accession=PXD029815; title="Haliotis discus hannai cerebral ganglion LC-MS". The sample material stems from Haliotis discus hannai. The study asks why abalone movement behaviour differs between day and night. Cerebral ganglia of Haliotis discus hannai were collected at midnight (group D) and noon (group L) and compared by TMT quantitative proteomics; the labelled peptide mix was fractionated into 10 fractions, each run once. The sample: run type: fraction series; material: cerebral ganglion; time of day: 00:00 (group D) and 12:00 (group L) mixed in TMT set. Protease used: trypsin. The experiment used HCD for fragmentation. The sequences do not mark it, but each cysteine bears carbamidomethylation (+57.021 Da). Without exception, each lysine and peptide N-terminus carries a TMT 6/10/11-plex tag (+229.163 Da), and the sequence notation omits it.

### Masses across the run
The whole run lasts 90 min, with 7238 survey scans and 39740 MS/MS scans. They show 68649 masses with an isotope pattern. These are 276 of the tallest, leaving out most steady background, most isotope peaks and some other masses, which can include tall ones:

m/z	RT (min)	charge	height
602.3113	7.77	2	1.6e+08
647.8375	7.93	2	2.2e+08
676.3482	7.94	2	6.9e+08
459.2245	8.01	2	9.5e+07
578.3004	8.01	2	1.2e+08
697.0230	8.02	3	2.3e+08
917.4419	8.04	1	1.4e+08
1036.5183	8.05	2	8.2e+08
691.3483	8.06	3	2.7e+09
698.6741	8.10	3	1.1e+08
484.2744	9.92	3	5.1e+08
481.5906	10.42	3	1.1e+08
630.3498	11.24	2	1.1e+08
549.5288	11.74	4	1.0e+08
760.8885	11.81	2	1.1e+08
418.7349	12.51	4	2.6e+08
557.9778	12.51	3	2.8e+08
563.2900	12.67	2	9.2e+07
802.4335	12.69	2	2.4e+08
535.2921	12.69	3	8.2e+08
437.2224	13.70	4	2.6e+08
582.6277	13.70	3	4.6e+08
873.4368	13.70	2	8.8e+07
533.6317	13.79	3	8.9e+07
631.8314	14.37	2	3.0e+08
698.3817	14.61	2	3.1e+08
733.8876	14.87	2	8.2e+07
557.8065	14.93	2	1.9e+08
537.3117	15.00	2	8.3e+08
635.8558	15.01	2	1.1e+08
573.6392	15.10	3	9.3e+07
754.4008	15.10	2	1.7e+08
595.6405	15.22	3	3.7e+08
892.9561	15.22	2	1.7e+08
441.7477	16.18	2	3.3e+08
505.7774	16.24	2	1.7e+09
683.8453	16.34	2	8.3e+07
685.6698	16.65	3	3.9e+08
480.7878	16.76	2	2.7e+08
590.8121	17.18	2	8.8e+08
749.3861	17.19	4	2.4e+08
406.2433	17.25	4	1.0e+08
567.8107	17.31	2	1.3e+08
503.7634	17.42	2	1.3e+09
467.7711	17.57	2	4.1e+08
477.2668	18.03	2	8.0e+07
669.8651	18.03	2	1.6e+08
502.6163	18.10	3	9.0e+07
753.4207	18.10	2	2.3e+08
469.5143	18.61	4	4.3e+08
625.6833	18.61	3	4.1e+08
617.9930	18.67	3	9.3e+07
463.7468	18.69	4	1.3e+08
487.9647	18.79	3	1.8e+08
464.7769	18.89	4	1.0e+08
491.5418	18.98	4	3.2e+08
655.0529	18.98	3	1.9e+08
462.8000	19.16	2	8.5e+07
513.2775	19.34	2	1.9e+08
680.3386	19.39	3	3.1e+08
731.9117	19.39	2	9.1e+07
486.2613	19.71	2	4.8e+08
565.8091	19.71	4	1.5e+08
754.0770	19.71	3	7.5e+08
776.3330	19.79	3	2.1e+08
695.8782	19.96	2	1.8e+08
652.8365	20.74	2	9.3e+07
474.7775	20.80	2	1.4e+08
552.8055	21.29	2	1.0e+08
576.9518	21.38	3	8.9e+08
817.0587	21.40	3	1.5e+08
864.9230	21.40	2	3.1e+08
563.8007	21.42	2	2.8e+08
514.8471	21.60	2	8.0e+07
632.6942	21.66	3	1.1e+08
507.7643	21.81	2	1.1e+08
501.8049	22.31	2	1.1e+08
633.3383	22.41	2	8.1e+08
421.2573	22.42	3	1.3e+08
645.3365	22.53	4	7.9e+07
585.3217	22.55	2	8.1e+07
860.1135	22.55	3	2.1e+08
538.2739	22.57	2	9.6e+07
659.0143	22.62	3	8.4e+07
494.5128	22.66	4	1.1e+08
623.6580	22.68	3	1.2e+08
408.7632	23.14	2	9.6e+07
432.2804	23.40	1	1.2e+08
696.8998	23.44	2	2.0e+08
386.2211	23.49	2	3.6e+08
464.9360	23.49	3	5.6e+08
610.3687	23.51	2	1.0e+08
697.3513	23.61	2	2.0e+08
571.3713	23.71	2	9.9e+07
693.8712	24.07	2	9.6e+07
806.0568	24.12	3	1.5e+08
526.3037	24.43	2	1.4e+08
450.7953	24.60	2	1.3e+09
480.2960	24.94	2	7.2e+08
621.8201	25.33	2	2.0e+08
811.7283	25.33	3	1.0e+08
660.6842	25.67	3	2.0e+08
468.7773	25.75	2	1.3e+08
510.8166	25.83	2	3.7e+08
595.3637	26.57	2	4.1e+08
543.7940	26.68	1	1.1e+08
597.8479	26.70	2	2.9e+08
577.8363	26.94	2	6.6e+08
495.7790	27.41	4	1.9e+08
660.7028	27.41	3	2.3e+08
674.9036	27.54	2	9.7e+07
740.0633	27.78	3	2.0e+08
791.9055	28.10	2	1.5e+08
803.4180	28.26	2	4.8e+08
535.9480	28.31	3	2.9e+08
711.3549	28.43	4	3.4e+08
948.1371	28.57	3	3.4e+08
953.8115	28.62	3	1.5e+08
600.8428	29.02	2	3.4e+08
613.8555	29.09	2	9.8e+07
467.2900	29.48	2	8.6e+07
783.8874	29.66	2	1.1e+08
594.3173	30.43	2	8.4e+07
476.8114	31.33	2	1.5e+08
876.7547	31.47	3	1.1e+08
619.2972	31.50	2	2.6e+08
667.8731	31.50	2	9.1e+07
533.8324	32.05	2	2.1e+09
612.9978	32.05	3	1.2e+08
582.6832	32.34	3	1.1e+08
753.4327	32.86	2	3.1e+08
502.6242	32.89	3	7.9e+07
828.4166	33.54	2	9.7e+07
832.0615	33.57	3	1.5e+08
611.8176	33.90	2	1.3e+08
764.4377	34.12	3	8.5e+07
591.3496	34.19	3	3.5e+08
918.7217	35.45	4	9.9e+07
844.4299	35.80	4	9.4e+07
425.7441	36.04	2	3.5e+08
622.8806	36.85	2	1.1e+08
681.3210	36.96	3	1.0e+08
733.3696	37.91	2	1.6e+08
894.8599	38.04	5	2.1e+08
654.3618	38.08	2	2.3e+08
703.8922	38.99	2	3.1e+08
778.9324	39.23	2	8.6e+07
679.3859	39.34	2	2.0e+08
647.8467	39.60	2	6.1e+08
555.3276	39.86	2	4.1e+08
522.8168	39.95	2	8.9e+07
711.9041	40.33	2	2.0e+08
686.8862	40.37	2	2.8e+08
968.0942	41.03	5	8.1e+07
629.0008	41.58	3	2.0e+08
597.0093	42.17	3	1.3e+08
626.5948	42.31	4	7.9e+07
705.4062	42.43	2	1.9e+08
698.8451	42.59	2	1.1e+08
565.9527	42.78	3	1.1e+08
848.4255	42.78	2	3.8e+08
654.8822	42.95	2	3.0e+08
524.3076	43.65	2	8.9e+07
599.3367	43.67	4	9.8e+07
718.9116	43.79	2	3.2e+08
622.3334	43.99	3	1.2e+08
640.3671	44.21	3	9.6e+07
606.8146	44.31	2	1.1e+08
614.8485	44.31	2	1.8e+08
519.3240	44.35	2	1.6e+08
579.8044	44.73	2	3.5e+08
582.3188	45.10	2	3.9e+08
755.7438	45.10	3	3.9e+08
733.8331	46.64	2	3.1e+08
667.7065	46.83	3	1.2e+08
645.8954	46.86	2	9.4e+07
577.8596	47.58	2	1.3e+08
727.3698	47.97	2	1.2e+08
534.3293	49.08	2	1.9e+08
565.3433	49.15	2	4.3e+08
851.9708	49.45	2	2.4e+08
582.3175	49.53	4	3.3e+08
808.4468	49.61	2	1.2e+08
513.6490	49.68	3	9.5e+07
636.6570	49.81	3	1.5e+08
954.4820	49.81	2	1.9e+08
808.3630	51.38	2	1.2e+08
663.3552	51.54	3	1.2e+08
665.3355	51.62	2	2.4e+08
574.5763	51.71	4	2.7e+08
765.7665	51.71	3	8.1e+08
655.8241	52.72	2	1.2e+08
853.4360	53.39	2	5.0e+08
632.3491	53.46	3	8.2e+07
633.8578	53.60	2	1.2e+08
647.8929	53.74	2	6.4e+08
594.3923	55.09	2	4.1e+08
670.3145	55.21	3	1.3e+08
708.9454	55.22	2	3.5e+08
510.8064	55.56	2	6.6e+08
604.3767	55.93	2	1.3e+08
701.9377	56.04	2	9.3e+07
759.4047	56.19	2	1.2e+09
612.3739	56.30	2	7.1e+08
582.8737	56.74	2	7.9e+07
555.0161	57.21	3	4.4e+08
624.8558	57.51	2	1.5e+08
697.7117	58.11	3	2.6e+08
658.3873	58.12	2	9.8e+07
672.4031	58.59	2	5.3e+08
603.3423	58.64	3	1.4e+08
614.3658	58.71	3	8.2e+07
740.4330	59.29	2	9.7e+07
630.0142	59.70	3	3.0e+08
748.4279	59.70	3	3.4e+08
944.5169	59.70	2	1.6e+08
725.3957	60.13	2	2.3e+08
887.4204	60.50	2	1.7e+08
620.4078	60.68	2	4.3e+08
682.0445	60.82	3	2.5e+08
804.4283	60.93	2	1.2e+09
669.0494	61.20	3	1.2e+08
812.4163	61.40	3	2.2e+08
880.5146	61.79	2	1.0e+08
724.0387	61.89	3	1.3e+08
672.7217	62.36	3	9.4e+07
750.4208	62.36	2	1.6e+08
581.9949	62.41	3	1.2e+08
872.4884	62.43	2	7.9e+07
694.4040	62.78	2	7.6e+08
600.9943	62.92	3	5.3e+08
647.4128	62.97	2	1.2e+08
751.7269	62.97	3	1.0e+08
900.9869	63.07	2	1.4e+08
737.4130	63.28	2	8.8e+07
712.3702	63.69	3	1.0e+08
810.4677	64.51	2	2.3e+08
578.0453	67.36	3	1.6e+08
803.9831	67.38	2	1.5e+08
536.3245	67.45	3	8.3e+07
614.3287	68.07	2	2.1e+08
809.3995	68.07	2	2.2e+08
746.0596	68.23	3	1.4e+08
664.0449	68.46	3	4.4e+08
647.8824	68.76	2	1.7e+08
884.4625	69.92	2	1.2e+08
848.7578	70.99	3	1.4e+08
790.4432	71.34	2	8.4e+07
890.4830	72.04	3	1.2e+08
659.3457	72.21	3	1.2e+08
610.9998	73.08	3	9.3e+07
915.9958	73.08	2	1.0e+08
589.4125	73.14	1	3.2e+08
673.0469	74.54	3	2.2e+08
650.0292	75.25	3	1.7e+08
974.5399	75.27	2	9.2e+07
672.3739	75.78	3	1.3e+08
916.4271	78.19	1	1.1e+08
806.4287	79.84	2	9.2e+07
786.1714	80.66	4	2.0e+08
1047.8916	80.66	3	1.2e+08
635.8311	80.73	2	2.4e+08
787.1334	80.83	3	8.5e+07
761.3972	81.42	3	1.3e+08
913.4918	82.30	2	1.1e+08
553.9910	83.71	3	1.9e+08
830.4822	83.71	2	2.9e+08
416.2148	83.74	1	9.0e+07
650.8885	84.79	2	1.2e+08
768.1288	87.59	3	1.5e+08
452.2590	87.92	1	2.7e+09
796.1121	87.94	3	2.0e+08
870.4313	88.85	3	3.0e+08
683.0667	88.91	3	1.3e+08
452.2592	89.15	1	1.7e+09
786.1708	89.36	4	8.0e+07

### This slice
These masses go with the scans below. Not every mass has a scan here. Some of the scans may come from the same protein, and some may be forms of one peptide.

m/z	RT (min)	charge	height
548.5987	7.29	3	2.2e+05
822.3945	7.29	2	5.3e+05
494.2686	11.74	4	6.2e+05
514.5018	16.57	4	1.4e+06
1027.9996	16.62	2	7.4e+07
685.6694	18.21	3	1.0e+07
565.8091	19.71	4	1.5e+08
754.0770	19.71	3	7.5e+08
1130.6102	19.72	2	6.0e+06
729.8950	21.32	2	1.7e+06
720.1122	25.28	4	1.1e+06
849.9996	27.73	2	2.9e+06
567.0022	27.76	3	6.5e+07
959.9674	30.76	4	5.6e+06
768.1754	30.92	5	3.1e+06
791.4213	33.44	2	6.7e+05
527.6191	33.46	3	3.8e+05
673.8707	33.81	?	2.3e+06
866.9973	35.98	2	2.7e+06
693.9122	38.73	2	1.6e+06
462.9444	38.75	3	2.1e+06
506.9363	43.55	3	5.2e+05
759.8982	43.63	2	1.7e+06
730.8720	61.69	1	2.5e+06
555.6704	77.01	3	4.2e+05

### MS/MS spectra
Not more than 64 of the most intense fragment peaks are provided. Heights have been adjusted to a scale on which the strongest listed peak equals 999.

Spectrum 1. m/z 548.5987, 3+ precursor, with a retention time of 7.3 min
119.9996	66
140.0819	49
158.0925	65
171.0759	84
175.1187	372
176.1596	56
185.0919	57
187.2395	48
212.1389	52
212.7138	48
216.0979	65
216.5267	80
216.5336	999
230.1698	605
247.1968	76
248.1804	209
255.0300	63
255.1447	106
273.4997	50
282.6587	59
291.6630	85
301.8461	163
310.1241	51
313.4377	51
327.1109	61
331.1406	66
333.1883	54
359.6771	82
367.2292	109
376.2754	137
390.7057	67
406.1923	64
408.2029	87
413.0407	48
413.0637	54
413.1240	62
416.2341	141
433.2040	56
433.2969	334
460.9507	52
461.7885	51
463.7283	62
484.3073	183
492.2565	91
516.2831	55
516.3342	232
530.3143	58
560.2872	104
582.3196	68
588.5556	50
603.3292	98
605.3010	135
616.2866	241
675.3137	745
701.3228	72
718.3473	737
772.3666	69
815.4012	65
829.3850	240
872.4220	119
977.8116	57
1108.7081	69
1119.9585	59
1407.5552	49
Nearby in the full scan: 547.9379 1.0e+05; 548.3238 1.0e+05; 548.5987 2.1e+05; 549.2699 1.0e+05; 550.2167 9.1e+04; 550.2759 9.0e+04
Sequence: GESGDPGPP[Oxidation]GSTGQR (good, 90%)
Protein: Type I collagen (A0A3G1ZIU1, Haliotis discus)
Annotated peaks: 158.0925 [y1-NH3] | 175.1187 [y1] | 230.1698 [whole tag] | 359.6771 [y7++] | 408.2029 [y8++] | 416.2341 [b2] | 560.2872 [b4] | 605.3010 [y6] | 675.3137 [b5] | 701.3228 [y7-NH3] | 718.3473 [y7] | 772.3666 [b6] | 815.4012 [y8] | 829.3850 [b7] | 872.4220 [y9]

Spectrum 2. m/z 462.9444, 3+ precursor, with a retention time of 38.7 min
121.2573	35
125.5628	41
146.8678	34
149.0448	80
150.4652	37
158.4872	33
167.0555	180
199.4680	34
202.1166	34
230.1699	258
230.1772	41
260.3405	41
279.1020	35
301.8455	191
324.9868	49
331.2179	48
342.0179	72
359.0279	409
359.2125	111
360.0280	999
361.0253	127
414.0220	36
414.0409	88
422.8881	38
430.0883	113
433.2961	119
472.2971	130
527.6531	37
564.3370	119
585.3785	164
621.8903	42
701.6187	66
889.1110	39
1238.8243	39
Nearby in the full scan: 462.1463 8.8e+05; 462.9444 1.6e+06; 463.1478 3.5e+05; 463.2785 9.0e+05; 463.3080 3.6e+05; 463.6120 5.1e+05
Sequence: EILHTMGK (good, 95%)
Protein: Amine oxidase (A0A977R1B8, Haliotis discus)
Annotated peaks: 230.1699 [whole tag] | 331.2179 [a1] | 359.2125 [b1] | 433.2961 [y2] | 472.2971 [b2] | 564.3370 [y3] | 585.3785 [b3]

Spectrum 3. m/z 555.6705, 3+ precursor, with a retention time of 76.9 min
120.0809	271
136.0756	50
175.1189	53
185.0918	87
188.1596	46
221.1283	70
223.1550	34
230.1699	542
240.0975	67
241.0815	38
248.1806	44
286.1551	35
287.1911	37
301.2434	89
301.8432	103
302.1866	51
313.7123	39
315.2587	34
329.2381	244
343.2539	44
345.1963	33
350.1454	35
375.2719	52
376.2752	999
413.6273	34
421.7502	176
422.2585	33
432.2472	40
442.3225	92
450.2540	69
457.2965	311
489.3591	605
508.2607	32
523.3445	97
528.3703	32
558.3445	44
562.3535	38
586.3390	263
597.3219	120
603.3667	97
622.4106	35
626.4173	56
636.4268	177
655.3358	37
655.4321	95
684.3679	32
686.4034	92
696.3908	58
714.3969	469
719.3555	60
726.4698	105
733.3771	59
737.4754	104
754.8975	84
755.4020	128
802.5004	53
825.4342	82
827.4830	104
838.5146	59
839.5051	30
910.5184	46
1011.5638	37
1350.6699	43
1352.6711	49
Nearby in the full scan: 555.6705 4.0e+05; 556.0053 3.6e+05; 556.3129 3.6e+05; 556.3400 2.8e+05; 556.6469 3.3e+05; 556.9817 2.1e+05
Sequence: VQEQLTTFLK (firm, 99%)
Protein: Hypoxia up-regulated protein 1 (HYOU1, A0A2Z4EHN1, Haliotis discus)
Annotated peaks: 120.0809 [imm(F)] | 230.1699 [whole tag] | 301.2434 [a1] | 329.2381 [b1] | 376.2752 [y1] | 457.2965 [b2] | 489.3591 [y2] | 558.3445 [a3] | 586.3390 [b3] | 636.4268 [y3] | 686.4034 [a4] | 696.3908 [b4-H2O] | 714.3969 [b4] | 737.4754 [y4] | 827.4830 [b5] | 838.5146 [y5] | 910.5184 [b6-H2O] | 1011.5638 [b7-H2O]

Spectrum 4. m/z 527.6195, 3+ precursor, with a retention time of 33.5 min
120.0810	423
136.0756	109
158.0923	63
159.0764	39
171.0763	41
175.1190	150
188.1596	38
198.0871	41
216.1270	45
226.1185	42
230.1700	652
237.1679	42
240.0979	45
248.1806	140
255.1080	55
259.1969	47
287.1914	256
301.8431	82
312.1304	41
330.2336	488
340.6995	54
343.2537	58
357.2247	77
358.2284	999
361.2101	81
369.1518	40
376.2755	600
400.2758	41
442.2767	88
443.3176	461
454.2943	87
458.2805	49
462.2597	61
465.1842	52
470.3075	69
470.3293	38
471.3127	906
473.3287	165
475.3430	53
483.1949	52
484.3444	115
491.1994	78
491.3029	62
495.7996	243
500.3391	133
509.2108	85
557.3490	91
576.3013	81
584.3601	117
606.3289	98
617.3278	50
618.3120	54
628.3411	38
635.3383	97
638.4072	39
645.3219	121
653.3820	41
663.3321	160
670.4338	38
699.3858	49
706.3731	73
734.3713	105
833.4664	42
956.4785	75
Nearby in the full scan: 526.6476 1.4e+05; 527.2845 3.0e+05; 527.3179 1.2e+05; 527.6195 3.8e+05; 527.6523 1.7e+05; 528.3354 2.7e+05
Sequence: GLCGSSAIDDK (good, 90%)
Protein: Amine oxidase (A0A977R1B8, Haliotis discus)
Annotated peaks: 230.1700 [whole tag] | 259.1969 [a1] | 287.1914 [b1] | 376.2755 [y1] | 400.2758 [b2] | 491.3029 [y2] | 606.3289 [y3] | 617.3278 [b4]

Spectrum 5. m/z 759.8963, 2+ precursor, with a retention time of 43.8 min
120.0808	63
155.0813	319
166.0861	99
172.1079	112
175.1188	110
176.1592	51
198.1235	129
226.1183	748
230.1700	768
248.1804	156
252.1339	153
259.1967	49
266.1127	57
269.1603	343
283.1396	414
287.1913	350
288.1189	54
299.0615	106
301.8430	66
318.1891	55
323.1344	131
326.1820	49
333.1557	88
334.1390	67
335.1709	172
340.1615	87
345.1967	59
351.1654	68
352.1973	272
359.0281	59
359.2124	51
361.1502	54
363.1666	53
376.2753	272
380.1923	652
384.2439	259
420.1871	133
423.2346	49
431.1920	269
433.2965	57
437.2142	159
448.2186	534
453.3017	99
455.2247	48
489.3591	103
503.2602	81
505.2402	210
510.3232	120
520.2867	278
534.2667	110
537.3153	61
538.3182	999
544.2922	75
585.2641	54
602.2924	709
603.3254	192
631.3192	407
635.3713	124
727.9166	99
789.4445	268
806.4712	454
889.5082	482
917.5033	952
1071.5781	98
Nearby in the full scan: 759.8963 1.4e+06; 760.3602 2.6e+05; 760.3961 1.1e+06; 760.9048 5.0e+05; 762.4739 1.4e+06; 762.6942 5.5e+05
Sequence: GPPGPPGQPGPQGF (firm, 99%)
Protein: Type I collagen (A0A3G1ZIU1, Haliotis discus)
Annotated peaks: 120.0808 [imm(F)] | 166.0861 [y1] | 230.1700 [whole tag] | 252.1339 [PPG internal] | 259.1967 [a1] | 283.1396 [PGQ internal] | 287.1913 [b1] | 333.1557 [y3-H2O] | 334.1390 [y3-NH3] | 340.1615 [GQPG internal] | 351.1654 [y3] | 380.1923 [PPGQ internal] | 384.2439 [b2] | 431.1920 [y4-NH3] | 437.2142 [PGQPG internal] | 448.2186 [y4] | 453.3017 [a3] | 503.2602 [PPGPPG internal] | 505.2402 [y5] | 510.3232 [a4] | 534.2667 [PGPPGQ internal] | 538.3182 [b4] | 585.2641 [y6-NH3] | 602.2924 [y6] | 635.3713 [b5] | 789.4445 [b7] | 889.5082 [a8] | 917.5033 [b8] | 1071.5781 [b10]

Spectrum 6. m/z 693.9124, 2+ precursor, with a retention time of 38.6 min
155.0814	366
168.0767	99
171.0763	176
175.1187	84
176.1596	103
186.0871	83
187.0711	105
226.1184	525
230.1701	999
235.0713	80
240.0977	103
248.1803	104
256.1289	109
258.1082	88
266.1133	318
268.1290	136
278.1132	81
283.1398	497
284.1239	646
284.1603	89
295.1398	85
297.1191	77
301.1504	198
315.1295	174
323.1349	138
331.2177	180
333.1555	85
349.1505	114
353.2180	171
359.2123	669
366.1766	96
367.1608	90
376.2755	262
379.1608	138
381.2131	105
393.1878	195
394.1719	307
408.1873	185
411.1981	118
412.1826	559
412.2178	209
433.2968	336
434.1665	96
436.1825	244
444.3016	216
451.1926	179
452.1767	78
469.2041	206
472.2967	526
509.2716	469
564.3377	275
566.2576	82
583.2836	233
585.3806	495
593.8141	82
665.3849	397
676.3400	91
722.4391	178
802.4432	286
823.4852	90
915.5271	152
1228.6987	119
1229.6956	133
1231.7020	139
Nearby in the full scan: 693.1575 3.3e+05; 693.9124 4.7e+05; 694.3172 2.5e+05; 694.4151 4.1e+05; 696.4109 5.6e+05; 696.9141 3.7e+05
Same neutral mass as scan 2, in a different charge state and at about the same time. Shared peaks include that scan's b1, b2, b3, y2 and y3.
Sequence: EILHTMGK (firm, 99%)
Protein: Amine oxidase (A0A977R1B8, Haliotis discus)
Annotated peaks: 230.1701 [whole tag] | 331.2177 [a1] | 359.2123 [b1] | 376.2755 [y1] | 433.2968 [y2] | 444.3016 [a2] | 472.2967 [b2] | 564.3377 [y3] | 585.3806 [b3] | 665.3849 [y4] | 722.4391 [b4] | 802.4432 [y5] | 823.4852 [b5] | 915.5271 [y6]

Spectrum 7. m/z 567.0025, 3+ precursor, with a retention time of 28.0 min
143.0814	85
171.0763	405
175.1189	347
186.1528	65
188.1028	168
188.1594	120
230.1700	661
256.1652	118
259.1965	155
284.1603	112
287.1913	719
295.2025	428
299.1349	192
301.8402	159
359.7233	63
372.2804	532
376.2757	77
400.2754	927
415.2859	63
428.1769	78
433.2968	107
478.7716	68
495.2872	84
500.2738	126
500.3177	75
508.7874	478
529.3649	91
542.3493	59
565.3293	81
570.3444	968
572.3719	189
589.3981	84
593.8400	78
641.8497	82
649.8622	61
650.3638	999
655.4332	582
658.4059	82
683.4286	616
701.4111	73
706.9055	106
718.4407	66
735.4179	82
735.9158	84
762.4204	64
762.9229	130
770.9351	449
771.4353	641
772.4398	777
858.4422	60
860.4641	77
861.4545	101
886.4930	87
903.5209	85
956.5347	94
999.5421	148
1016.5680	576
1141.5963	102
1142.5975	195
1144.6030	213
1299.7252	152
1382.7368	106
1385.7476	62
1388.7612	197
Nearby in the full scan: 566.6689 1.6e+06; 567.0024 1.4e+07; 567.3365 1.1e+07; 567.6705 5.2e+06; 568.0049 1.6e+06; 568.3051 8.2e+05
Sequence: GLP[Oxidation]GLP[Oxidation]GQEGKR (good, 90%)
Protein: Type I collagen (A0A3G1ZIU1, Haliotis discus)
Annotated peaks: 143.0814 [P[Oxidation]G-CO internal] | 171.0763 [P[Oxidation]G internal] | 175.1189 [y1] | 230.1700 [whole tag] | 259.1965 [a1] | 284.1603 [LP[Oxidation]G internal] | 287.1913 [b1] | 295.2025 [y3++] | 299.1349 [P[Oxidation]GQ internal] | 359.7233 [y4++] | 372.2804 [a2] | 400.2754 [b2] | 415.2859 [GK internal] | 428.1769 [P[Oxidation]GQE internal] | 500.2738 [y7-NH3++] | 508.7874 [y7++] | 542.3493 [a4] | 565.3293 [y8++] | 570.3444 [b4] | 572.3719 [y3-NH3] | 589.3981 [y3] | 593.8400 [y9++] | 641.8497 [y10-NH3++] | 650.3638 [y10++] | 655.4332 [a5] | 683.4286 [b5] | 701.4111 [y4-NH3] | 706.9055 [y11++] | 718.4407 [y4] | 886.4930 [y6-NH3] | 903.5209 [y6] | 999.5421 [y7-NH3] | 1016.5680 [y7] | 1299.7252 [y10]

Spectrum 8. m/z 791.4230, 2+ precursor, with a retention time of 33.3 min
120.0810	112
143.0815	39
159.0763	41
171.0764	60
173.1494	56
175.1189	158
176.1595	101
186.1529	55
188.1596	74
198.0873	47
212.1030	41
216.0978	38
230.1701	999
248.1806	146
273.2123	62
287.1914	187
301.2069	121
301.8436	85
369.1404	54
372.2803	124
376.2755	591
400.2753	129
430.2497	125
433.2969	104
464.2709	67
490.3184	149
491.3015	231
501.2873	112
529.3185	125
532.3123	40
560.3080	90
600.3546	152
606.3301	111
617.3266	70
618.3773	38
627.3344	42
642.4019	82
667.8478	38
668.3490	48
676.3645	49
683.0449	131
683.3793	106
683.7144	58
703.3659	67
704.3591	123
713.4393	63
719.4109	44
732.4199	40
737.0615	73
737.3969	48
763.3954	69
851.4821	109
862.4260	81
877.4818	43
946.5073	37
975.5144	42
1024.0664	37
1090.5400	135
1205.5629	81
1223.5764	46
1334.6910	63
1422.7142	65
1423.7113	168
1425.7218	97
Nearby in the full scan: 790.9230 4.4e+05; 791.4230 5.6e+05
Sequence: GLCGSSAIDDK with an M+1 precursor (firm, 99%)
Protein: Amine oxidase (A0A977R1B8, Haliotis discus)
Annotated peaks: 230.1701 [whole tag] | 287.1914 [b1] | 372.2803 [a2] | 376.2755 [y1] | 400.2753 [b2] | 491.3015 [y2] | 532.3123 [a3] | 560.3080 [b3] | 606.3301 [y3] | 617.3266 [b4] | 676.3645 [a5] | 704.3591 [b5] | 719.4109 [y4] | 862.4260 [b7] | 877.4818 [y6] | 946.5073 [y7-H2O] | 975.5144 [b8] | 1090.5400 [b9] | 1205.5629 [b10]

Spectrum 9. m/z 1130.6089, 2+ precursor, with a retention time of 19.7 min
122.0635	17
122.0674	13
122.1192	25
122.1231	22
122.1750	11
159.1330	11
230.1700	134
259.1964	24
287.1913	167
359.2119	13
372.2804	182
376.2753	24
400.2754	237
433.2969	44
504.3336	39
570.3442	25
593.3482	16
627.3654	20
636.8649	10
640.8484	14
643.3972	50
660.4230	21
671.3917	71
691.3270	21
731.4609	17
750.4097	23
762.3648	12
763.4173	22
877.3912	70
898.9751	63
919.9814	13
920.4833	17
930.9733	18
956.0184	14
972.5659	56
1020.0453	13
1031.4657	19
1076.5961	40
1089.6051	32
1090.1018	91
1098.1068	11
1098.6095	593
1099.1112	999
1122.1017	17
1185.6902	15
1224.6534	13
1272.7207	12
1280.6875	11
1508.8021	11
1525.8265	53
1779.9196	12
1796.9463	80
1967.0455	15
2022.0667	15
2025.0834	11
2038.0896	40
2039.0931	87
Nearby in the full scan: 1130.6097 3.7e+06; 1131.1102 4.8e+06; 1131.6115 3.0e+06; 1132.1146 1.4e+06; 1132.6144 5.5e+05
Sequence: GLP[Oxidation]GTP[Oxidation]GM[Oxidation]SGRP[Oxidation]GAAGVAGK (fair, 75%)
Protein: Type I collagen (A0A3G1ZIU1, Haliotis discus), if the peptide is right
Annotated peaks: 230.1700 [whole tag] | 259.1964 [a1] | 287.1913 [b1] | 372.2804 [a2] | 376.2753 [y1] | 400.2754 [b2] | 433.2969 [y2] | 504.3336 [y3] | 570.3442 [b4] | 593.3482 [y11++] | 636.8649 [y12++] | 643.3972 [y5-NH3] | 660.4230 [y5] | 671.3917 [b5] | 731.4609 [y6] | 898.9751 [y18-CH4SO++] | 930.9733 [y18++] | 972.5659 [y9] | 1098.6095 [prec-CH4SO++] | 1099.1112 [prec-CH4SO++ 13C] | 1122.1017 [prec-NH3++] | 1185.6902 [y11] | 1224.6534 [b11-CH4SO] | 1272.7207 [y12] | 1525.8265 [y15-CH4SO] | 1796.9463 [y18-CH4SO]

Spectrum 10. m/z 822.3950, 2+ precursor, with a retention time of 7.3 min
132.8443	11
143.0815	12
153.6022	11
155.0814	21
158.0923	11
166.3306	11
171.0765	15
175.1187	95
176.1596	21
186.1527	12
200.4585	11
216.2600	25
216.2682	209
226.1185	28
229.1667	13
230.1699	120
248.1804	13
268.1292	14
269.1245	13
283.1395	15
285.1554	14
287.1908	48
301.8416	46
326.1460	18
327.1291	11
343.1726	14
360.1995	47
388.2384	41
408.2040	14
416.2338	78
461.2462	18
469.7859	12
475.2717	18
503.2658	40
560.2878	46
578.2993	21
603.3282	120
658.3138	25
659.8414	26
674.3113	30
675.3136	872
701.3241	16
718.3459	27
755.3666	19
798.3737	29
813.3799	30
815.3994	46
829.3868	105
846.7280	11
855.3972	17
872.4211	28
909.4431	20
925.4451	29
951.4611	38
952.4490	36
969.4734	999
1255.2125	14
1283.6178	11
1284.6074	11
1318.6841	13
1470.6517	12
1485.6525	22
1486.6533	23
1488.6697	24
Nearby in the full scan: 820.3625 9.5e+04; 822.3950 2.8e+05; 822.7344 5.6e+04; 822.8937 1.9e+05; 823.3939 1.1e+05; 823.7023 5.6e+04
Same neutral mass as scan 1, in a different charge state and at about the same time. The peaks in common include that scan's b4, b5, b7, y1, y7, y8, y8++ and y9.
Sequence: GESGDPGPP[Oxidation]GSTGQR (fair, 70%)
Protein: Type I collagen (A0A3G1ZIU1, Haliotis discus), if the peptide is right
Annotated peaks: 143.0815 [P[Oxidation]G-CO internal] | 155.0814 [PG internal] | 158.0923 [y1-NH3] | 171.0765 [P[Oxidation]G internal] | 175.1187 [y1] | 230.1699 [whole tag] | 268.1292 [GPP[Oxidation] internal] | 287.1908 [b1] | 327.1291 [GDPG internal] | 343.1726 [y3-NH3] | 360.1995 [y3] | 388.2384 [a2] | 408.2040 [y8++] | 416.2338 [b2] | 461.2462 [y4] | 475.2717 [a3] | 503.2658 [b3] | 560.2878 [b4] | 675.3136 [b5] | 701.3241 [y7-NH3] | 718.3459 [y7] | 798.3737 [y8-NH3] | 815.3994 [y8] | 829.3868 [b7] | 855.3972 [y9-NH3] | 872.4211 [y9] | 951.4611 [y10-H2O] | 952.4490 [y10-NH3] | 969.4734 [y10]

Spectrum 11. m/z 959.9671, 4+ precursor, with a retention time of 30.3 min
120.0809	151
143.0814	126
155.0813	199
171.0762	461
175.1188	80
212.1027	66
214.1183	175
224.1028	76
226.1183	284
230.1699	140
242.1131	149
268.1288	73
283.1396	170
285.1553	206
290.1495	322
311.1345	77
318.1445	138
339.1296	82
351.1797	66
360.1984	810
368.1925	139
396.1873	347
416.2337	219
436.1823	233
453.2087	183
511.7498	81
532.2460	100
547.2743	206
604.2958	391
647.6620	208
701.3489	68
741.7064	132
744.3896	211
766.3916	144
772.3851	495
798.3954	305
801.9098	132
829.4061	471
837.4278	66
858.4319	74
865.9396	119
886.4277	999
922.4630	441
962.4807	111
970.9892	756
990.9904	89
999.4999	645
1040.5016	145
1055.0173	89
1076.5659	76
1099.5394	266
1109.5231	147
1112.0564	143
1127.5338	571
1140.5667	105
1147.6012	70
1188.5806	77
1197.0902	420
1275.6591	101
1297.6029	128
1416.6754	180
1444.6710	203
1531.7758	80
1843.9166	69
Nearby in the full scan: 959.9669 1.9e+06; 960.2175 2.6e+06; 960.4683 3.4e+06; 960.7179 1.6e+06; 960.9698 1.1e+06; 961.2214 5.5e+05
Sequence: no peptide assigned

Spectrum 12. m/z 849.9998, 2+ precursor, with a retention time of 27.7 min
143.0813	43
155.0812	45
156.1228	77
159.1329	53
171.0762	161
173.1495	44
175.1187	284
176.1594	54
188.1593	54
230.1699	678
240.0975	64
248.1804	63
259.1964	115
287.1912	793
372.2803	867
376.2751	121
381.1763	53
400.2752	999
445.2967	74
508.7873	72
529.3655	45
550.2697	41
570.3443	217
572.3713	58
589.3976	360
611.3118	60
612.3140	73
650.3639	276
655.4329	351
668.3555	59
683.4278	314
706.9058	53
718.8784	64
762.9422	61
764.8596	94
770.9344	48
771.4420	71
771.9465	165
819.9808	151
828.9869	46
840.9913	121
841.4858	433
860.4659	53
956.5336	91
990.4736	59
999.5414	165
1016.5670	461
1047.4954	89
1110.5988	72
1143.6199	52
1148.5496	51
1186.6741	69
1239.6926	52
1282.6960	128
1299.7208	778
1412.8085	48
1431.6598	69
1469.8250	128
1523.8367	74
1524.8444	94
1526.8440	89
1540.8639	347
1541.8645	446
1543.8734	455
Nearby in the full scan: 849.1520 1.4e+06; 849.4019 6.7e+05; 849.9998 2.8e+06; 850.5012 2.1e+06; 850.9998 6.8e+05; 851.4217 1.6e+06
The same neutral mass as scan 7, in a different charge state and at about the same time. Recurring here: that scan's b5, y1, y3, y7, y7++, y10, y10++ and y11++.
Sequence: GLP[Oxidation]GLP[Oxidation]GQEGKR (fair, 75%)
Protein: Type I collagen (A0A3G1ZIU1, Haliotis discus), if the peptide is right
Annotated peaks: 143.0813 [P[Oxidation]G-CO internal] | 171.0762 [P[Oxidation]G internal] | 175.1187 [y1] | 230.1699 [whole tag] | 259.1964 [a1] | 287.1912 [b1] | 372.2803 [a2] | 400.2752 [b2] | 508.7873 [y7++] | 570.3443 [b4] | 572.3713 [y3-NH3] | 589.3976 [y3] | 650.3639 [y10++] | 655.4329 [a5] | 683.4278 [b5] | 706.9058 [y11++] | 762.9422 [b11++] | 840.9913 [prec-H2O++] | 841.4858 [prec-NH3++] | 999.5414 [y7-NH3] | 1016.5670 [y7] | 1110.5988 [b9] | 1186.6741 [y9] | 1282.6960 [y10-NH3] | 1299.7208 [y10] | 1412.8085 [y11]

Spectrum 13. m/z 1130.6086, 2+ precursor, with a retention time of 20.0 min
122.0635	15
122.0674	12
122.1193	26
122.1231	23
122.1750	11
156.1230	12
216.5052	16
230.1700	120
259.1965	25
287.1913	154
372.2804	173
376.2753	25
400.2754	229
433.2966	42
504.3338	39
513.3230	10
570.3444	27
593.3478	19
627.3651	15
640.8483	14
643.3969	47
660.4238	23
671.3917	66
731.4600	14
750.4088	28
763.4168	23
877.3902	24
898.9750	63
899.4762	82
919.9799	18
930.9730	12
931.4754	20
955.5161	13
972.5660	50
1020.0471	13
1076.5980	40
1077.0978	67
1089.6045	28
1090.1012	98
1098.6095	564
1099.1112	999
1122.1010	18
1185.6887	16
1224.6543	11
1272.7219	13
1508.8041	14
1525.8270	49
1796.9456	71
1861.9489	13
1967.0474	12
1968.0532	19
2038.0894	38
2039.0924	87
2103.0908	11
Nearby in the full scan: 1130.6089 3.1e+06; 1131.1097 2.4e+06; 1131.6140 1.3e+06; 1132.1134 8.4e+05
Sequence: GLP[Oxidation]GTP[Oxidation]GM[Oxidation]SGRP[Oxidation]GAAGVAGK (fair, 75%)
Protein: Type I collagen (A0A3G1ZIU1, Haliotis discus), if the peptide is right
Annotated peaks: 230.1700 [whole tag] | 259.1965 [a1] | 287.1913 [b1] | 372.2804 [a2] | 376.2753 [y1] | 400.2754 [b2] | 433.2966 [y2] | 504.3338 [y3] | 513.3230 [b3] | 570.3444 [b4] | 593.3478 [y11++] | 643.3969 [y5-NH3] | 660.4238 [y5] | 671.3917 [b5] | 731.4600 [y6] | 898.9750 [y18-CH4SO++] | 899.4762 [y18-CH4SO++ 13C] | 930.9730 [y18++] | 931.4754 [y18++ 13C] | 972.5660 [y9] | 1098.6095 [prec-CH4SO++] | 1099.1112 [prec-CH4SO++ 13C] | 1122.1010 [prec-NH3++] | 1185.6887 [y11] | 1224.6543 [b11-CH4SO] | 1272.7219 [y12] | 1525.8270 [y15-CH4SO] | 1796.9456 [y18-CH4SO]

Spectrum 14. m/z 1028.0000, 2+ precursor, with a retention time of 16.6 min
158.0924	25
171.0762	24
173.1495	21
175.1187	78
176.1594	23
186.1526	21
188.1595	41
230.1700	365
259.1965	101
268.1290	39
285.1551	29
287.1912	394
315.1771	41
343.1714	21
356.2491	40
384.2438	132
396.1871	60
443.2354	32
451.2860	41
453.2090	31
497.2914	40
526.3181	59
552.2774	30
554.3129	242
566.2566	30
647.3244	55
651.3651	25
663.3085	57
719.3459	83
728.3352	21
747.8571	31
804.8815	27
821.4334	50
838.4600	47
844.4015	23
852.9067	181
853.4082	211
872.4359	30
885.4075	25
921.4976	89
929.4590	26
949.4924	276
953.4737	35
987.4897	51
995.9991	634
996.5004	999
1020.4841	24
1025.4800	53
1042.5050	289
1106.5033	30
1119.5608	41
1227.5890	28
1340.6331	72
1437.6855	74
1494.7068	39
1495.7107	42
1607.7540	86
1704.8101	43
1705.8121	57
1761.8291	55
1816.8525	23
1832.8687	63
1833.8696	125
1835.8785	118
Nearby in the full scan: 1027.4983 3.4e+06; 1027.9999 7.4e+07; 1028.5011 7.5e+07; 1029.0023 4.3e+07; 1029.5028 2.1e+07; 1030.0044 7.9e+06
Sequence: GPP[Oxidation]GPP[Oxidation]GQP[Oxidation]GPQGFQGM[Oxidation]R (tentative, 50%) / GPP[Oxidation]GPP[Oxidation]GQP[Oxidation]GP[Oxidation]QGFQGMR (speculative, 25%)
Protein: Type I collagen (A0A3G1ZIU1, Haliotis discus), if the peptide is right
Annotated peaks under the best match: 158.0924 [y1-NH3] | 175.1187 [y1] | 230.1700 [whole tag] | 259.1965 [a1] | 268.1290 [PP[Oxidation]G internal] | 287.1912 [b1] | 315.1771 [y3-CH4SO] | 356.2491 [a2] | 384.2438 [b2] | 396.1871 [PP[Oxidation]GQ internal] | 443.2354 [y4-CH4SO] | 453.2090 [P[Oxidation]GPQG internal] | 497.2914 [b3] | 526.3181 [a4] | 554.3129 [b4] | 566.2566 [P[Oxidation]GPP[Oxidation]GQ internal] | 647.3244 [y6-CH4SO] | 651.3651 [b5] | 821.4334 [b7] | 872.4359 [y8-CH4SO] | 921.4976 [a8] | 929.4590 [y9-CH4SO] | 949.4924 [b8] | 995.9991 [prec-CH4SO++] | 996.5004 [prec-CH4SO++ 13C] | 1042.5050 [y10-CH4SO] | 1106.5033 [y10] | 1119.5608 [b10] | 1227.5890 [y12-CH4SO] | 1340.6331 [y13-CH4SO] | 1437.6855 [y14-CH4SO] | 1494.7068 [y15-CH4SO] | 1495.7107 [y15-CH4SO 13C] | 1607.7540 [y16-CH4SO] | 1704.8101 [y17-CH4SO] | 1705.8121 [y17-CH4SO 13C]

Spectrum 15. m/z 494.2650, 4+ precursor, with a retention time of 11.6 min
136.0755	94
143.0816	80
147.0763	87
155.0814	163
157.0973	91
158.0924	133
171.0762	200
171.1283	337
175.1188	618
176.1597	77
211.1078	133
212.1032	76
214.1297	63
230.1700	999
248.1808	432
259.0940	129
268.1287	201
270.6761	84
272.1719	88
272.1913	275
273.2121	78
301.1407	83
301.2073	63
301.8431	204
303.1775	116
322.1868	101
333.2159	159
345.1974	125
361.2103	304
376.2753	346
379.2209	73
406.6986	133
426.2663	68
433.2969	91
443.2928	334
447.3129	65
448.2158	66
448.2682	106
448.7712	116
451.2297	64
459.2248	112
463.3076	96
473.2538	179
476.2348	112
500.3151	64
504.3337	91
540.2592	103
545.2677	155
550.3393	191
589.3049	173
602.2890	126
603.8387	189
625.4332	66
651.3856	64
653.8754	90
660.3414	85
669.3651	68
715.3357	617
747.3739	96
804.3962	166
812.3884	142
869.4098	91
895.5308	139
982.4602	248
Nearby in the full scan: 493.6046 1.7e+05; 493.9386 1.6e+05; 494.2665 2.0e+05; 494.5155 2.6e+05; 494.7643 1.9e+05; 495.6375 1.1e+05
Sequence: RGPLGAGGPP[Oxidation]GPP[Oxidation]GPSGER (good, 90%)
Protein: Type I collagen (A0A3G1ZIU1, Haliotis discus)
Annotated peaks: 158.0924 [y1-NH3] | 175.1188 [y1] | 212.1032 [GGP internal] | 230.1700 [whole tag] | 268.1287 [GPP[Oxidation] internal] | 270.6761 [b3++] | 406.6986 [y8++] | 426.2663 [b2-NH3] | 443.2928 [b2] | 448.2158 [y4] | 448.2682 [b8++] | 448.7712 [b8++ 13C] | 540.2592 [y11++] | 545.2677 [y5] | 602.2890 [y6] | 715.3357 [y7] | 812.3884 [y8] | 869.4098 [y9] | 895.5308 [b8] | 982.4602 [y10]

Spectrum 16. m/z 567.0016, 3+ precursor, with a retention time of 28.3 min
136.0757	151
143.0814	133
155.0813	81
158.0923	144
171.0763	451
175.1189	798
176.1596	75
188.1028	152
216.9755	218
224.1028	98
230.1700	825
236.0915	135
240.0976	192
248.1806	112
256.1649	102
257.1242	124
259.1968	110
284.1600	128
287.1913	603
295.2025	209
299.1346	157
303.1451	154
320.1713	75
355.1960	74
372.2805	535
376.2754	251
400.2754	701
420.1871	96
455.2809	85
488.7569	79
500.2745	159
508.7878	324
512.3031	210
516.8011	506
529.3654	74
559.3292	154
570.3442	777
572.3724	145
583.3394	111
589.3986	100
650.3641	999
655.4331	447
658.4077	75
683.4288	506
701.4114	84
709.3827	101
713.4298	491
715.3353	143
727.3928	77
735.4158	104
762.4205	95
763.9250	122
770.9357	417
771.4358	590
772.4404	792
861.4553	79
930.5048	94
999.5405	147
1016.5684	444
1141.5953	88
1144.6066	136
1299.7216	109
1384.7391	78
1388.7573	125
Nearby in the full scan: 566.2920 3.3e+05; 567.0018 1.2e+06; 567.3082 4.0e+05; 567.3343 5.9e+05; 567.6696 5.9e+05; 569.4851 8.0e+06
The same precursor as scan 7 and at about the same time. The peaks in common include scan 7's b5, y1, y3, y3++, y7, y7++, y10 and y10++.
Sequence: GLP[Oxidation]GLP[Oxidation]GQEGKR (fair, 70%)
Protein: Type I collagen (A0A3G1ZIU1, Haliotis discus), if the peptide is right
Annotated peaks: 143.0814 [P[Oxidation]G-CO internal] | 158.0923 [y1-NH3] | 171.0763 [P[Oxidation]G internal] | 175.1189 [y1] | 230.1700 [whole tag] | 259.1968 [a1] | 284.1600 [LP[Oxidation]G internal] | 287.1913 [b1] | 295.2025 [y3++] | 299.1346 [P[Oxidation]GQ internal] | 372.2805 [a2] | 400.2754 [b2] | 500.2745 [y7-NH3++] | 508.7878 [y7++] | 570.3442 [b4] | 572.3724 [y3-NH3] | 589.3986 [y3] | 650.3641 [y10++] | 655.4331 [a5] | 683.4288 [b5] | 701.4114 [y4-NH3] | 999.5405 [y7-NH3] | 1016.5684 [y7] | 1299.7216 [y10]

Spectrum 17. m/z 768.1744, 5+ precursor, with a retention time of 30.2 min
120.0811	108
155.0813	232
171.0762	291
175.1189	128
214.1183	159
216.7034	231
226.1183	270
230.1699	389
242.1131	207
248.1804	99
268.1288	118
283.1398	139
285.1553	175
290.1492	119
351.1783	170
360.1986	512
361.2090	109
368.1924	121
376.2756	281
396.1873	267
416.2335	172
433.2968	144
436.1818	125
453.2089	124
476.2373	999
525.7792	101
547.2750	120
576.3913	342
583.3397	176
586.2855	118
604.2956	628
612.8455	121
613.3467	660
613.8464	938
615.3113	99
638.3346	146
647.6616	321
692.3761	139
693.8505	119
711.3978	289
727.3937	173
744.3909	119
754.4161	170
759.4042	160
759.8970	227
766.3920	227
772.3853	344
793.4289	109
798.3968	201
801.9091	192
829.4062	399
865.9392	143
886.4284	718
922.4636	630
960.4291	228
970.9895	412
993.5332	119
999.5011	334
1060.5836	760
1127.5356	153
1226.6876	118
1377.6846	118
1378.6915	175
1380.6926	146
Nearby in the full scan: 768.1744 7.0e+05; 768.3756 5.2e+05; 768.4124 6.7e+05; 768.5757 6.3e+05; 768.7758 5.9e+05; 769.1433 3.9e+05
Sequence: unidentified

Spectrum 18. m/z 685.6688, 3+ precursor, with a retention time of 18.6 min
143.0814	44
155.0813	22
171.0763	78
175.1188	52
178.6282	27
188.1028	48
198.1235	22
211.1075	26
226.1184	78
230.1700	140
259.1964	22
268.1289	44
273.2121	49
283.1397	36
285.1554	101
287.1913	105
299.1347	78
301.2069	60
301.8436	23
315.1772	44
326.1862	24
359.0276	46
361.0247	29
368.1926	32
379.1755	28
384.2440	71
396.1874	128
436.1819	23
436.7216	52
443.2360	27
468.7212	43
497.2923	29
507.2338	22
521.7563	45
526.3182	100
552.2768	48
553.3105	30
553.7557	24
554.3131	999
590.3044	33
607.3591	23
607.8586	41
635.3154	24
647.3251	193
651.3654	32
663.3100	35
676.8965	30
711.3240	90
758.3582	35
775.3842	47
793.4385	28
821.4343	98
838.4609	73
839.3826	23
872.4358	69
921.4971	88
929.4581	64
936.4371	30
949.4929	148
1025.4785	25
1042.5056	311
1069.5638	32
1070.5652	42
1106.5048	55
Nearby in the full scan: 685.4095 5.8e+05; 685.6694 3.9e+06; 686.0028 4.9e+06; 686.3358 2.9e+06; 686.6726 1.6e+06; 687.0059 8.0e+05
Sequence: GPP[Oxidation]GPP[Oxidation]GQP[Oxidation]GPQGFQGM[Oxidation]R (fair, 75%)
Protein: Type I collagen (A0A3G1ZIU1, Haliotis discus), if the peptide is right
Annotated peaks: 143.0814 [P[Oxidation]G-CO internal] | 155.0813 [GP internal] | 171.0763 [P[Oxidation]G internal] | 175.1188 [y1] | 198.1235 [PQ-CO internal] | 211.1075 [PP[Oxidation] internal] | 226.1184 [PQ internal] | 230.1700 [whole tag] | 259.1964 [a1] | 268.1289 [PP[Oxidation]G internal] | 283.1397 [GPQ internal] | 287.1913 [b1] | 299.1347 [P[Oxidation]GQ internal] | 315.1772 [y3-CH4SO] | 379.1755 [y3] | 384.2440 [b2] | 396.1874 [PP[Oxidation]GQ internal] | 436.7216 [y8-CH4SO++] | 443.2360 [y4-CH4SO] | 468.7212 [y8++] | 497.2923 [b3] | 507.2338 [y4] | 521.7563 [y10-CH4SO++] | 526.3182 [a4] | 553.7557 [y10++] | 554.3131 [b4] | 590.3044 [y5-CH4SO] | 647.3251 [y6-CH4SO] | 651.3654 [b5] | 711.3240 [y6] | 775.3842 [y7-CH4SO] | 793.4385 [a7] | 821.4343 [b7] | 839.3826 [y7] | 872.4358 [y8-CH4SO] | 921.4971 [a8] | 929.4581 [y9-CH4SO] | 936.4371 [y8] | 949.4929 [b8] | 1042.5056 [y10-CH4SO] | 1106.5048 [y10]

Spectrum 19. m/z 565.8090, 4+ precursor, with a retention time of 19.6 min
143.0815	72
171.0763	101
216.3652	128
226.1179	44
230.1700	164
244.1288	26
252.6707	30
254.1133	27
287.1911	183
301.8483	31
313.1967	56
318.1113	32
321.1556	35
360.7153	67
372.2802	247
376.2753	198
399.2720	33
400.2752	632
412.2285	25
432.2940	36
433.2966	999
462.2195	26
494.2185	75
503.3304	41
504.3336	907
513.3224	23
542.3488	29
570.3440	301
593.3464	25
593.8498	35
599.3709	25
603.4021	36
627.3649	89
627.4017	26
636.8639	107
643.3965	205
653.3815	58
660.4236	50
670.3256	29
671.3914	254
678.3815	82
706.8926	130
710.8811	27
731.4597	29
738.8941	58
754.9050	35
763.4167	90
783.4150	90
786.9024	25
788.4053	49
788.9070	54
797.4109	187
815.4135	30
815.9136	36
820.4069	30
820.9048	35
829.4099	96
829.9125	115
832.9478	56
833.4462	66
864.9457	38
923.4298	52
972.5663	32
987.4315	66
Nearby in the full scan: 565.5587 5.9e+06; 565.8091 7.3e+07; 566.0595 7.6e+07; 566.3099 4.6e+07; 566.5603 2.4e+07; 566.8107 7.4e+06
Sequence: GLP[Oxidation]GTP[Oxidation]GM[Oxidation]SGRP[Oxidation]GAAGVAGK (fair, 75%)
Protein: Type I collagen (A0A3G1ZIU1, Haliotis discus), if the peptide is right
Annotated peaks: 143.0815 [AA internal] | 171.0763 [P[Oxidation]G internal] | 230.1700 [whole tag] | 252.6707 [y3++] | 287.1911 [b1] | 318.1113 [P[Oxidation]GM[Oxidation] internal] | 372.2802 [a2] | 376.2753 [y1] | 400.2752 [b2] | 433.2966 [y2] | 504.3336 [y3] | 513.3224 [b3] | 542.3488 [a4] | 570.3440 [b4] | 593.3464 [y11++] | 593.8498 [y11++ 13C] | 603.4021 [y4] | 636.8639 [y12++] | 643.3965 [y5-NH3] | 653.3815 [b5-H2O] | 660.4236 [y5] | 671.3914 [b5] | 706.8926 [y14-CH4SO++] | 731.4597 [y6] | 738.8941 [y14++] | 786.9024 [y15-NH3++] | 820.4069 [b16-H2O++] | 820.9048 [b16-NH3++] | 829.4099 [b16++] | 829.9125 [b16++ 13C] | 972.5663 [y9]

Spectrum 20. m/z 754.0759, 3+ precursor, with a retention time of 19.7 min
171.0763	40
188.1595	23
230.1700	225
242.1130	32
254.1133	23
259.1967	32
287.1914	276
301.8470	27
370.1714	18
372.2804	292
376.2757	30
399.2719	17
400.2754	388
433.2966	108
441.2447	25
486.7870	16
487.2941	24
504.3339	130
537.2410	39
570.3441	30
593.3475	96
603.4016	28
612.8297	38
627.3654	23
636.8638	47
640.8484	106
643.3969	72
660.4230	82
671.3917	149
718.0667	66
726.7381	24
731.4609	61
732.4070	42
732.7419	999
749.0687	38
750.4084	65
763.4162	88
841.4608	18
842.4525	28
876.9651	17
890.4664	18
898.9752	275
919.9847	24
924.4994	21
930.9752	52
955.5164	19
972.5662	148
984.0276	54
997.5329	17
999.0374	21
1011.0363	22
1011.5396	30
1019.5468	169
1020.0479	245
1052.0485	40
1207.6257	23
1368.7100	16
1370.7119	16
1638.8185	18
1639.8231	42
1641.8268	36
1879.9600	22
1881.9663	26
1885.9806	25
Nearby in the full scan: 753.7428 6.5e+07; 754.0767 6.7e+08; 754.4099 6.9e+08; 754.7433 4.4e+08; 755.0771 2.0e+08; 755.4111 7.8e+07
Sequence: GLP[Oxidation]GTP[Oxidation]GM[Oxidation]SGRP[Oxidation]GAAGVAGK (fair, 75%)
Protein: Type I collagen (A0A3G1ZIU1, Haliotis discus), if the peptide is right
Annotated peaks: 230.1700 [whole tag] | 242.1130 [P[Oxidation]GA internal] | 259.1967 [a1] | 287.1914 [b1] | 370.1714 [P[Oxidation]GAAG internal] | 372.2804 [a2] | 376.2757 [y1] | 400.2754 [b2] | 433.2966 [y2] | 486.7870 [y9++] | 504.3339 [y3] | 570.3441 [b4] | 593.3475 [y11++] | 603.4016 [y4] | 636.8638 [y12++] | 643.3969 [y5-NH3] | 660.4230 [y5] | 671.3917 [b5] | 731.4609 [y6] | 732.7419 [prec-CH4SO+++] | 841.4608 [b7] | 898.9752 [y18-CH4SO++] | 924.4994 [b8-CH4SO] | 930.9752 [y18++] | 972.5662 [y9]

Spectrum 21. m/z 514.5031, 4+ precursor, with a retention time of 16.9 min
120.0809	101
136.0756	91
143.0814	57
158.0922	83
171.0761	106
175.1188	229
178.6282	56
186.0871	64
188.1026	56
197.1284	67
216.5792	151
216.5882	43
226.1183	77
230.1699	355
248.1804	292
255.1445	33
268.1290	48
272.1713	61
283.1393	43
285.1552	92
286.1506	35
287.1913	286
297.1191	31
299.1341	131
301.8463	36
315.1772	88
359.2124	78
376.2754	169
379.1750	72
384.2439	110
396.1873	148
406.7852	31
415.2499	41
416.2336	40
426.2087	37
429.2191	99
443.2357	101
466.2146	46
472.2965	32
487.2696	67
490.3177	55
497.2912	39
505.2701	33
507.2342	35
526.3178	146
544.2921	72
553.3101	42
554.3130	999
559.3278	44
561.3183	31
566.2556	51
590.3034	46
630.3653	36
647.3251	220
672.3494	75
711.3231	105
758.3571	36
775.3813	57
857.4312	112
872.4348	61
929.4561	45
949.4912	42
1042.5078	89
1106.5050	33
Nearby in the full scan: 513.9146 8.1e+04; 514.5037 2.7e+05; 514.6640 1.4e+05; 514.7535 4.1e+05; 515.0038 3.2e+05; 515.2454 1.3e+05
Sequence: GPP[Oxidation]GPP[Oxidation]GQP[Oxidation]GPQGFQGM[Oxidation]R (fair, 65%)
Protein: Type I collagen (A0A3G1ZIU1, Haliotis discus), if the peptide is right
Annotated peaks: 120.0809 [imm(F)] | 158.0922 [y1-NH3] | 175.1188 [y1] | 230.1699 [whole tag] | 268.1290 [PP[Oxidation]G internal] | 283.1393 [GPQ internal] | 287.1913 [b1] | 299.1341 [P[Oxidation]GQ internal] | 315.1772 [y3-CH4SO] | 379.1750 [y3] | 384.2439 [b2] | 396.1873 [PP[Oxidation]GQ internal] | 443.2357 [y4-CH4SO] | 497.2912 [b3] | 507.2342 [y4] | 526.3178 [a4] | 554.3130 [b4] | 566.2556 [P[Oxidation]GPP[Oxidation]GQ internal] | 590.3034 [y5-CH4SO] | 647.3251 [y6-CH4SO] | 711.3231 [y6] | 775.3813 [y7-CH4SO] | 872.4348 [y8-CH4SO] | 929.4561 [y9-CH4SO] | 949.4912 [b8] | 1042.5078 [y10-CH4SO] | 1106.5050 [y10]

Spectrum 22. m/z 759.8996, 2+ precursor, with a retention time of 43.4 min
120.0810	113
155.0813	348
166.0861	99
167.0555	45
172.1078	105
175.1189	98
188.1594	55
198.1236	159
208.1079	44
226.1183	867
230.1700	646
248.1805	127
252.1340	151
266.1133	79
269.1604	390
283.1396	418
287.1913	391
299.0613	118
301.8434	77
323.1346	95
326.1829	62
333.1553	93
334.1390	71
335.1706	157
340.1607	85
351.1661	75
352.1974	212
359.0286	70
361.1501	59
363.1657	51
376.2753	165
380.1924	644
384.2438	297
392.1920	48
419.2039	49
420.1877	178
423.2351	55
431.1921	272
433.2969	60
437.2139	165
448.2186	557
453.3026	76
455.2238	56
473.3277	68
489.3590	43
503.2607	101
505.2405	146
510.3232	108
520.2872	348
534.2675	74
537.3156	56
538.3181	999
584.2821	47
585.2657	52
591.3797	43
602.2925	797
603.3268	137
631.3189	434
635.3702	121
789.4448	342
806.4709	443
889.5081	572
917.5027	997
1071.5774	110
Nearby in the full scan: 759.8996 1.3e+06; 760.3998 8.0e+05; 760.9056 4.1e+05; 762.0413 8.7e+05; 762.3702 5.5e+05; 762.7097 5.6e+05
The same precursor as scan 5 and at about the same time. Recurring here: scan 5's b7, b8, b10, y1, y3, y4, y5 and y6.
Sequence: GPPGPPGQPGPQGF (firm, 99%)
Protein: Type I collagen (A0A3G1ZIU1, Haliotis discus)
Annotated peaks: 120.0810 [imm(F)] | 166.0861 [y1] | 230.1700 [whole tag] | 252.1340 [PPG internal] | 283.1396 [PGQ internal] | 287.1913 [b1] | 333.1553 [y3-H2O] | 334.1390 [y3-NH3] | 340.1607 [GQPG internal] | 351.1661 [y3] | 380.1924 [PPGQ internal] | 384.2438 [b2] | 431.1921 [y4-NH3] | 437.2139 [PGQPG internal] | 448.2186 [y4] | 453.3026 [a3] | 503.2607 [PPGPPG internal] | 505.2405 [y5] | 510.3232 [a4] | 534.2675 [PGPPGQ internal] | 538.3181 [b4] | 585.2657 [y6-NH3] | 602.2925 [y6] | 635.3702 [b5] | 789.4448 [b7] | 889.5081 [a8] | 917.5027 [b8] | 1071.5774 [b10]

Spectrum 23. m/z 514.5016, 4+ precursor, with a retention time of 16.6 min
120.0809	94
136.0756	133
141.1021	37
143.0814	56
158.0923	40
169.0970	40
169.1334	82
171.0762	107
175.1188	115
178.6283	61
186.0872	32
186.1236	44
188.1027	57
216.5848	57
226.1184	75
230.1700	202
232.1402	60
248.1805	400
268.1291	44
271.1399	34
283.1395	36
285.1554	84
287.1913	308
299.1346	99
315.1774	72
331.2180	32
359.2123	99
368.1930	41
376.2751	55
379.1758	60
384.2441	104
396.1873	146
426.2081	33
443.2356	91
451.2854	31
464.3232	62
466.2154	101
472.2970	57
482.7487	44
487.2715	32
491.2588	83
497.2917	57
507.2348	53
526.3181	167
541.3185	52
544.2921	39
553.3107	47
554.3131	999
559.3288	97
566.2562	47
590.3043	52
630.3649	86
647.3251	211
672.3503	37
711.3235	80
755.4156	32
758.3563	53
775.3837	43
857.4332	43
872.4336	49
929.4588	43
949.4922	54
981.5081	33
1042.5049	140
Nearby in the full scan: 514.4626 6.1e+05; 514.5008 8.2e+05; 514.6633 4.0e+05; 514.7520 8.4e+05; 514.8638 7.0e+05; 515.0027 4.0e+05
Sequence: GPP[Oxidation]GPP[Oxidation]GQP[Oxidation]GPQGFQGM[Oxidation]R (fair, 65%)
Protein: Type I collagen (A0A3G1ZIU1, Haliotis discus), if the peptide is right
Annotated peaks: 120.0809 [imm(F)] | 158.0923 [y1-NH3] | 175.1188 [y1] | 230.1700 [whole tag] | 268.1291 [PP[Oxidation]G internal] | 283.1395 [GPQ internal] | 287.1913 [b1] | 299.1346 [P[Oxidation]GQ internal] | 315.1774 [y3-CH4SO] | 379.1758 [y3] | 384.2441 [b2] | 396.1873 [PP[Oxidation]GQ internal] | 443.2356 [y4-CH4SO] | 497.2917 [b3] | 507.2348 [y4] | 526.3181 [a4] | 554.3131 [b4] | 566.2562 [P[Oxidation]GPP[Oxidation]GQ internal] | 590.3043 [y5-CH4SO] | 647.3251 [y6-CH4SO] | 711.3235 [y6] | 775.3837 [y7-CH4SO] | 872.4336 [y8-CH4SO] | 929.4588 [y9-CH4SO] | 949.4922 [b8] | 1042.5049 [y10-CH4SO]

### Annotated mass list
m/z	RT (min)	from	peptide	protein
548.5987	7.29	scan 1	GESGDPGPP[Oxidation]GSTGQR	Type I collagen (A0A3G1ZIU1)
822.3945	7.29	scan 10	GESGDPGPP[Oxidation]GSTGQR (uncertain)	Type I collagen (A0A3G1ZIU1), if the peptide is right
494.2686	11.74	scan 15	RGPLGAGGPP[Oxidation]GPP[Oxidation]GPSGER	Type I collagen (A0A3G1ZIU1)
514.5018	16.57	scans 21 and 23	GPP[Oxidation]GPP[Oxidation]GQP[Oxidation]GPQGFQGM[Oxidation]R (uncertain)	Type I collagen (A0A3G1ZIU1), if the peptide is right
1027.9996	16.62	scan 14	GPP[Oxidation]GPP[Oxidation]GQP[Oxidation]GPQGFQGM[Oxidation]R (uncertain)	Type I collagen (A0A3G1ZIU1), if the peptide is right
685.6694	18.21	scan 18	GPP[Oxidation]GPP[Oxidation]GQP[Oxidation]GPQGFQGM[Oxidation]R (uncertain)	Type I collagen (A0A3G1ZIU1), if the peptide is right
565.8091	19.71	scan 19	GLP[Oxidation]GTP[Oxidation]GM[Oxidation]SGRP[Oxidation]GAAGVAGK (uncertain)	Type I collagen (A0A3G1ZIU1), if the peptide is right
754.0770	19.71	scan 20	GLP[Oxidation]GTP[Oxidation]GM[Oxidation]SGRP[Oxidation]GAAGVAGK (uncertain)	Type I collagen (A0A3G1ZIU1), if the peptide is right
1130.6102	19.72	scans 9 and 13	GLP[Oxidation]GTP[Oxidation]GM[Oxidation]SGRP[Oxidation]GAAGVAGK (uncertain)	Type I collagen (A0A3G1ZIU1), if the peptide is right
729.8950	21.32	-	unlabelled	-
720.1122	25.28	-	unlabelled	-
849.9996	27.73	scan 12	GLP[Oxidation]GLP[Oxidation]GQEGKR (uncertain)	Type I collagen (A0A3G1ZIU1), if the peptide is right
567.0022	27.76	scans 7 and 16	GLP[Oxidation]GLP[Oxidation]GQEGKR	Type I collagen (A0A3G1ZIU1)
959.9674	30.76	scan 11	unlabelled	-
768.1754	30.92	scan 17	unlabelled	-
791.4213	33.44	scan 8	GLCGSSAIDDK with an M+1 precursor	Amine oxidase (A0A977R1B8)
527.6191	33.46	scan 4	GLCGSSAIDDK	Amine oxidase (A0A977R1B8)
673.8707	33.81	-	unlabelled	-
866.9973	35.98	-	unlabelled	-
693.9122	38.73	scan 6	EILHTMGK	Amine oxidase (A0A977R1B8)
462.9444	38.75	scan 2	EILHTMGK	Amine oxidase (A0A977R1B8)
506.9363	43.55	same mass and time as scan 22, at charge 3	GPPGPPGQPGPQGF	Type I collagen (A0A3G1ZIU1)
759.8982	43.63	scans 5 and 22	GPPGPPGQPGPQGF	Type I collagen (A0A3G1ZIU1)
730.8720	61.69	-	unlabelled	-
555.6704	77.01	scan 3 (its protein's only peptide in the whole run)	VQEQLTTFLK	HYOU1 (rests on one peptide)

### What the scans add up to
- Scans 1, 5, 7, 15 and 22: 4 peptides of Type I collagen (A0A3G1ZIU1, Haliotis discus). These scans cover residues 124-137, 142-156 and 394-423 of its 1378 residues. Scans 9, 10, 12, 13, 14, 16, 18, 19, 20, 21 and 23 may belong here too.
- Scans 2, 4, 6 and 8: 2 peptides of Amine oxidase (A0A977R1B8, Haliotis discus). These scans cover residues 337-347 and 476-483 of its 544 residues.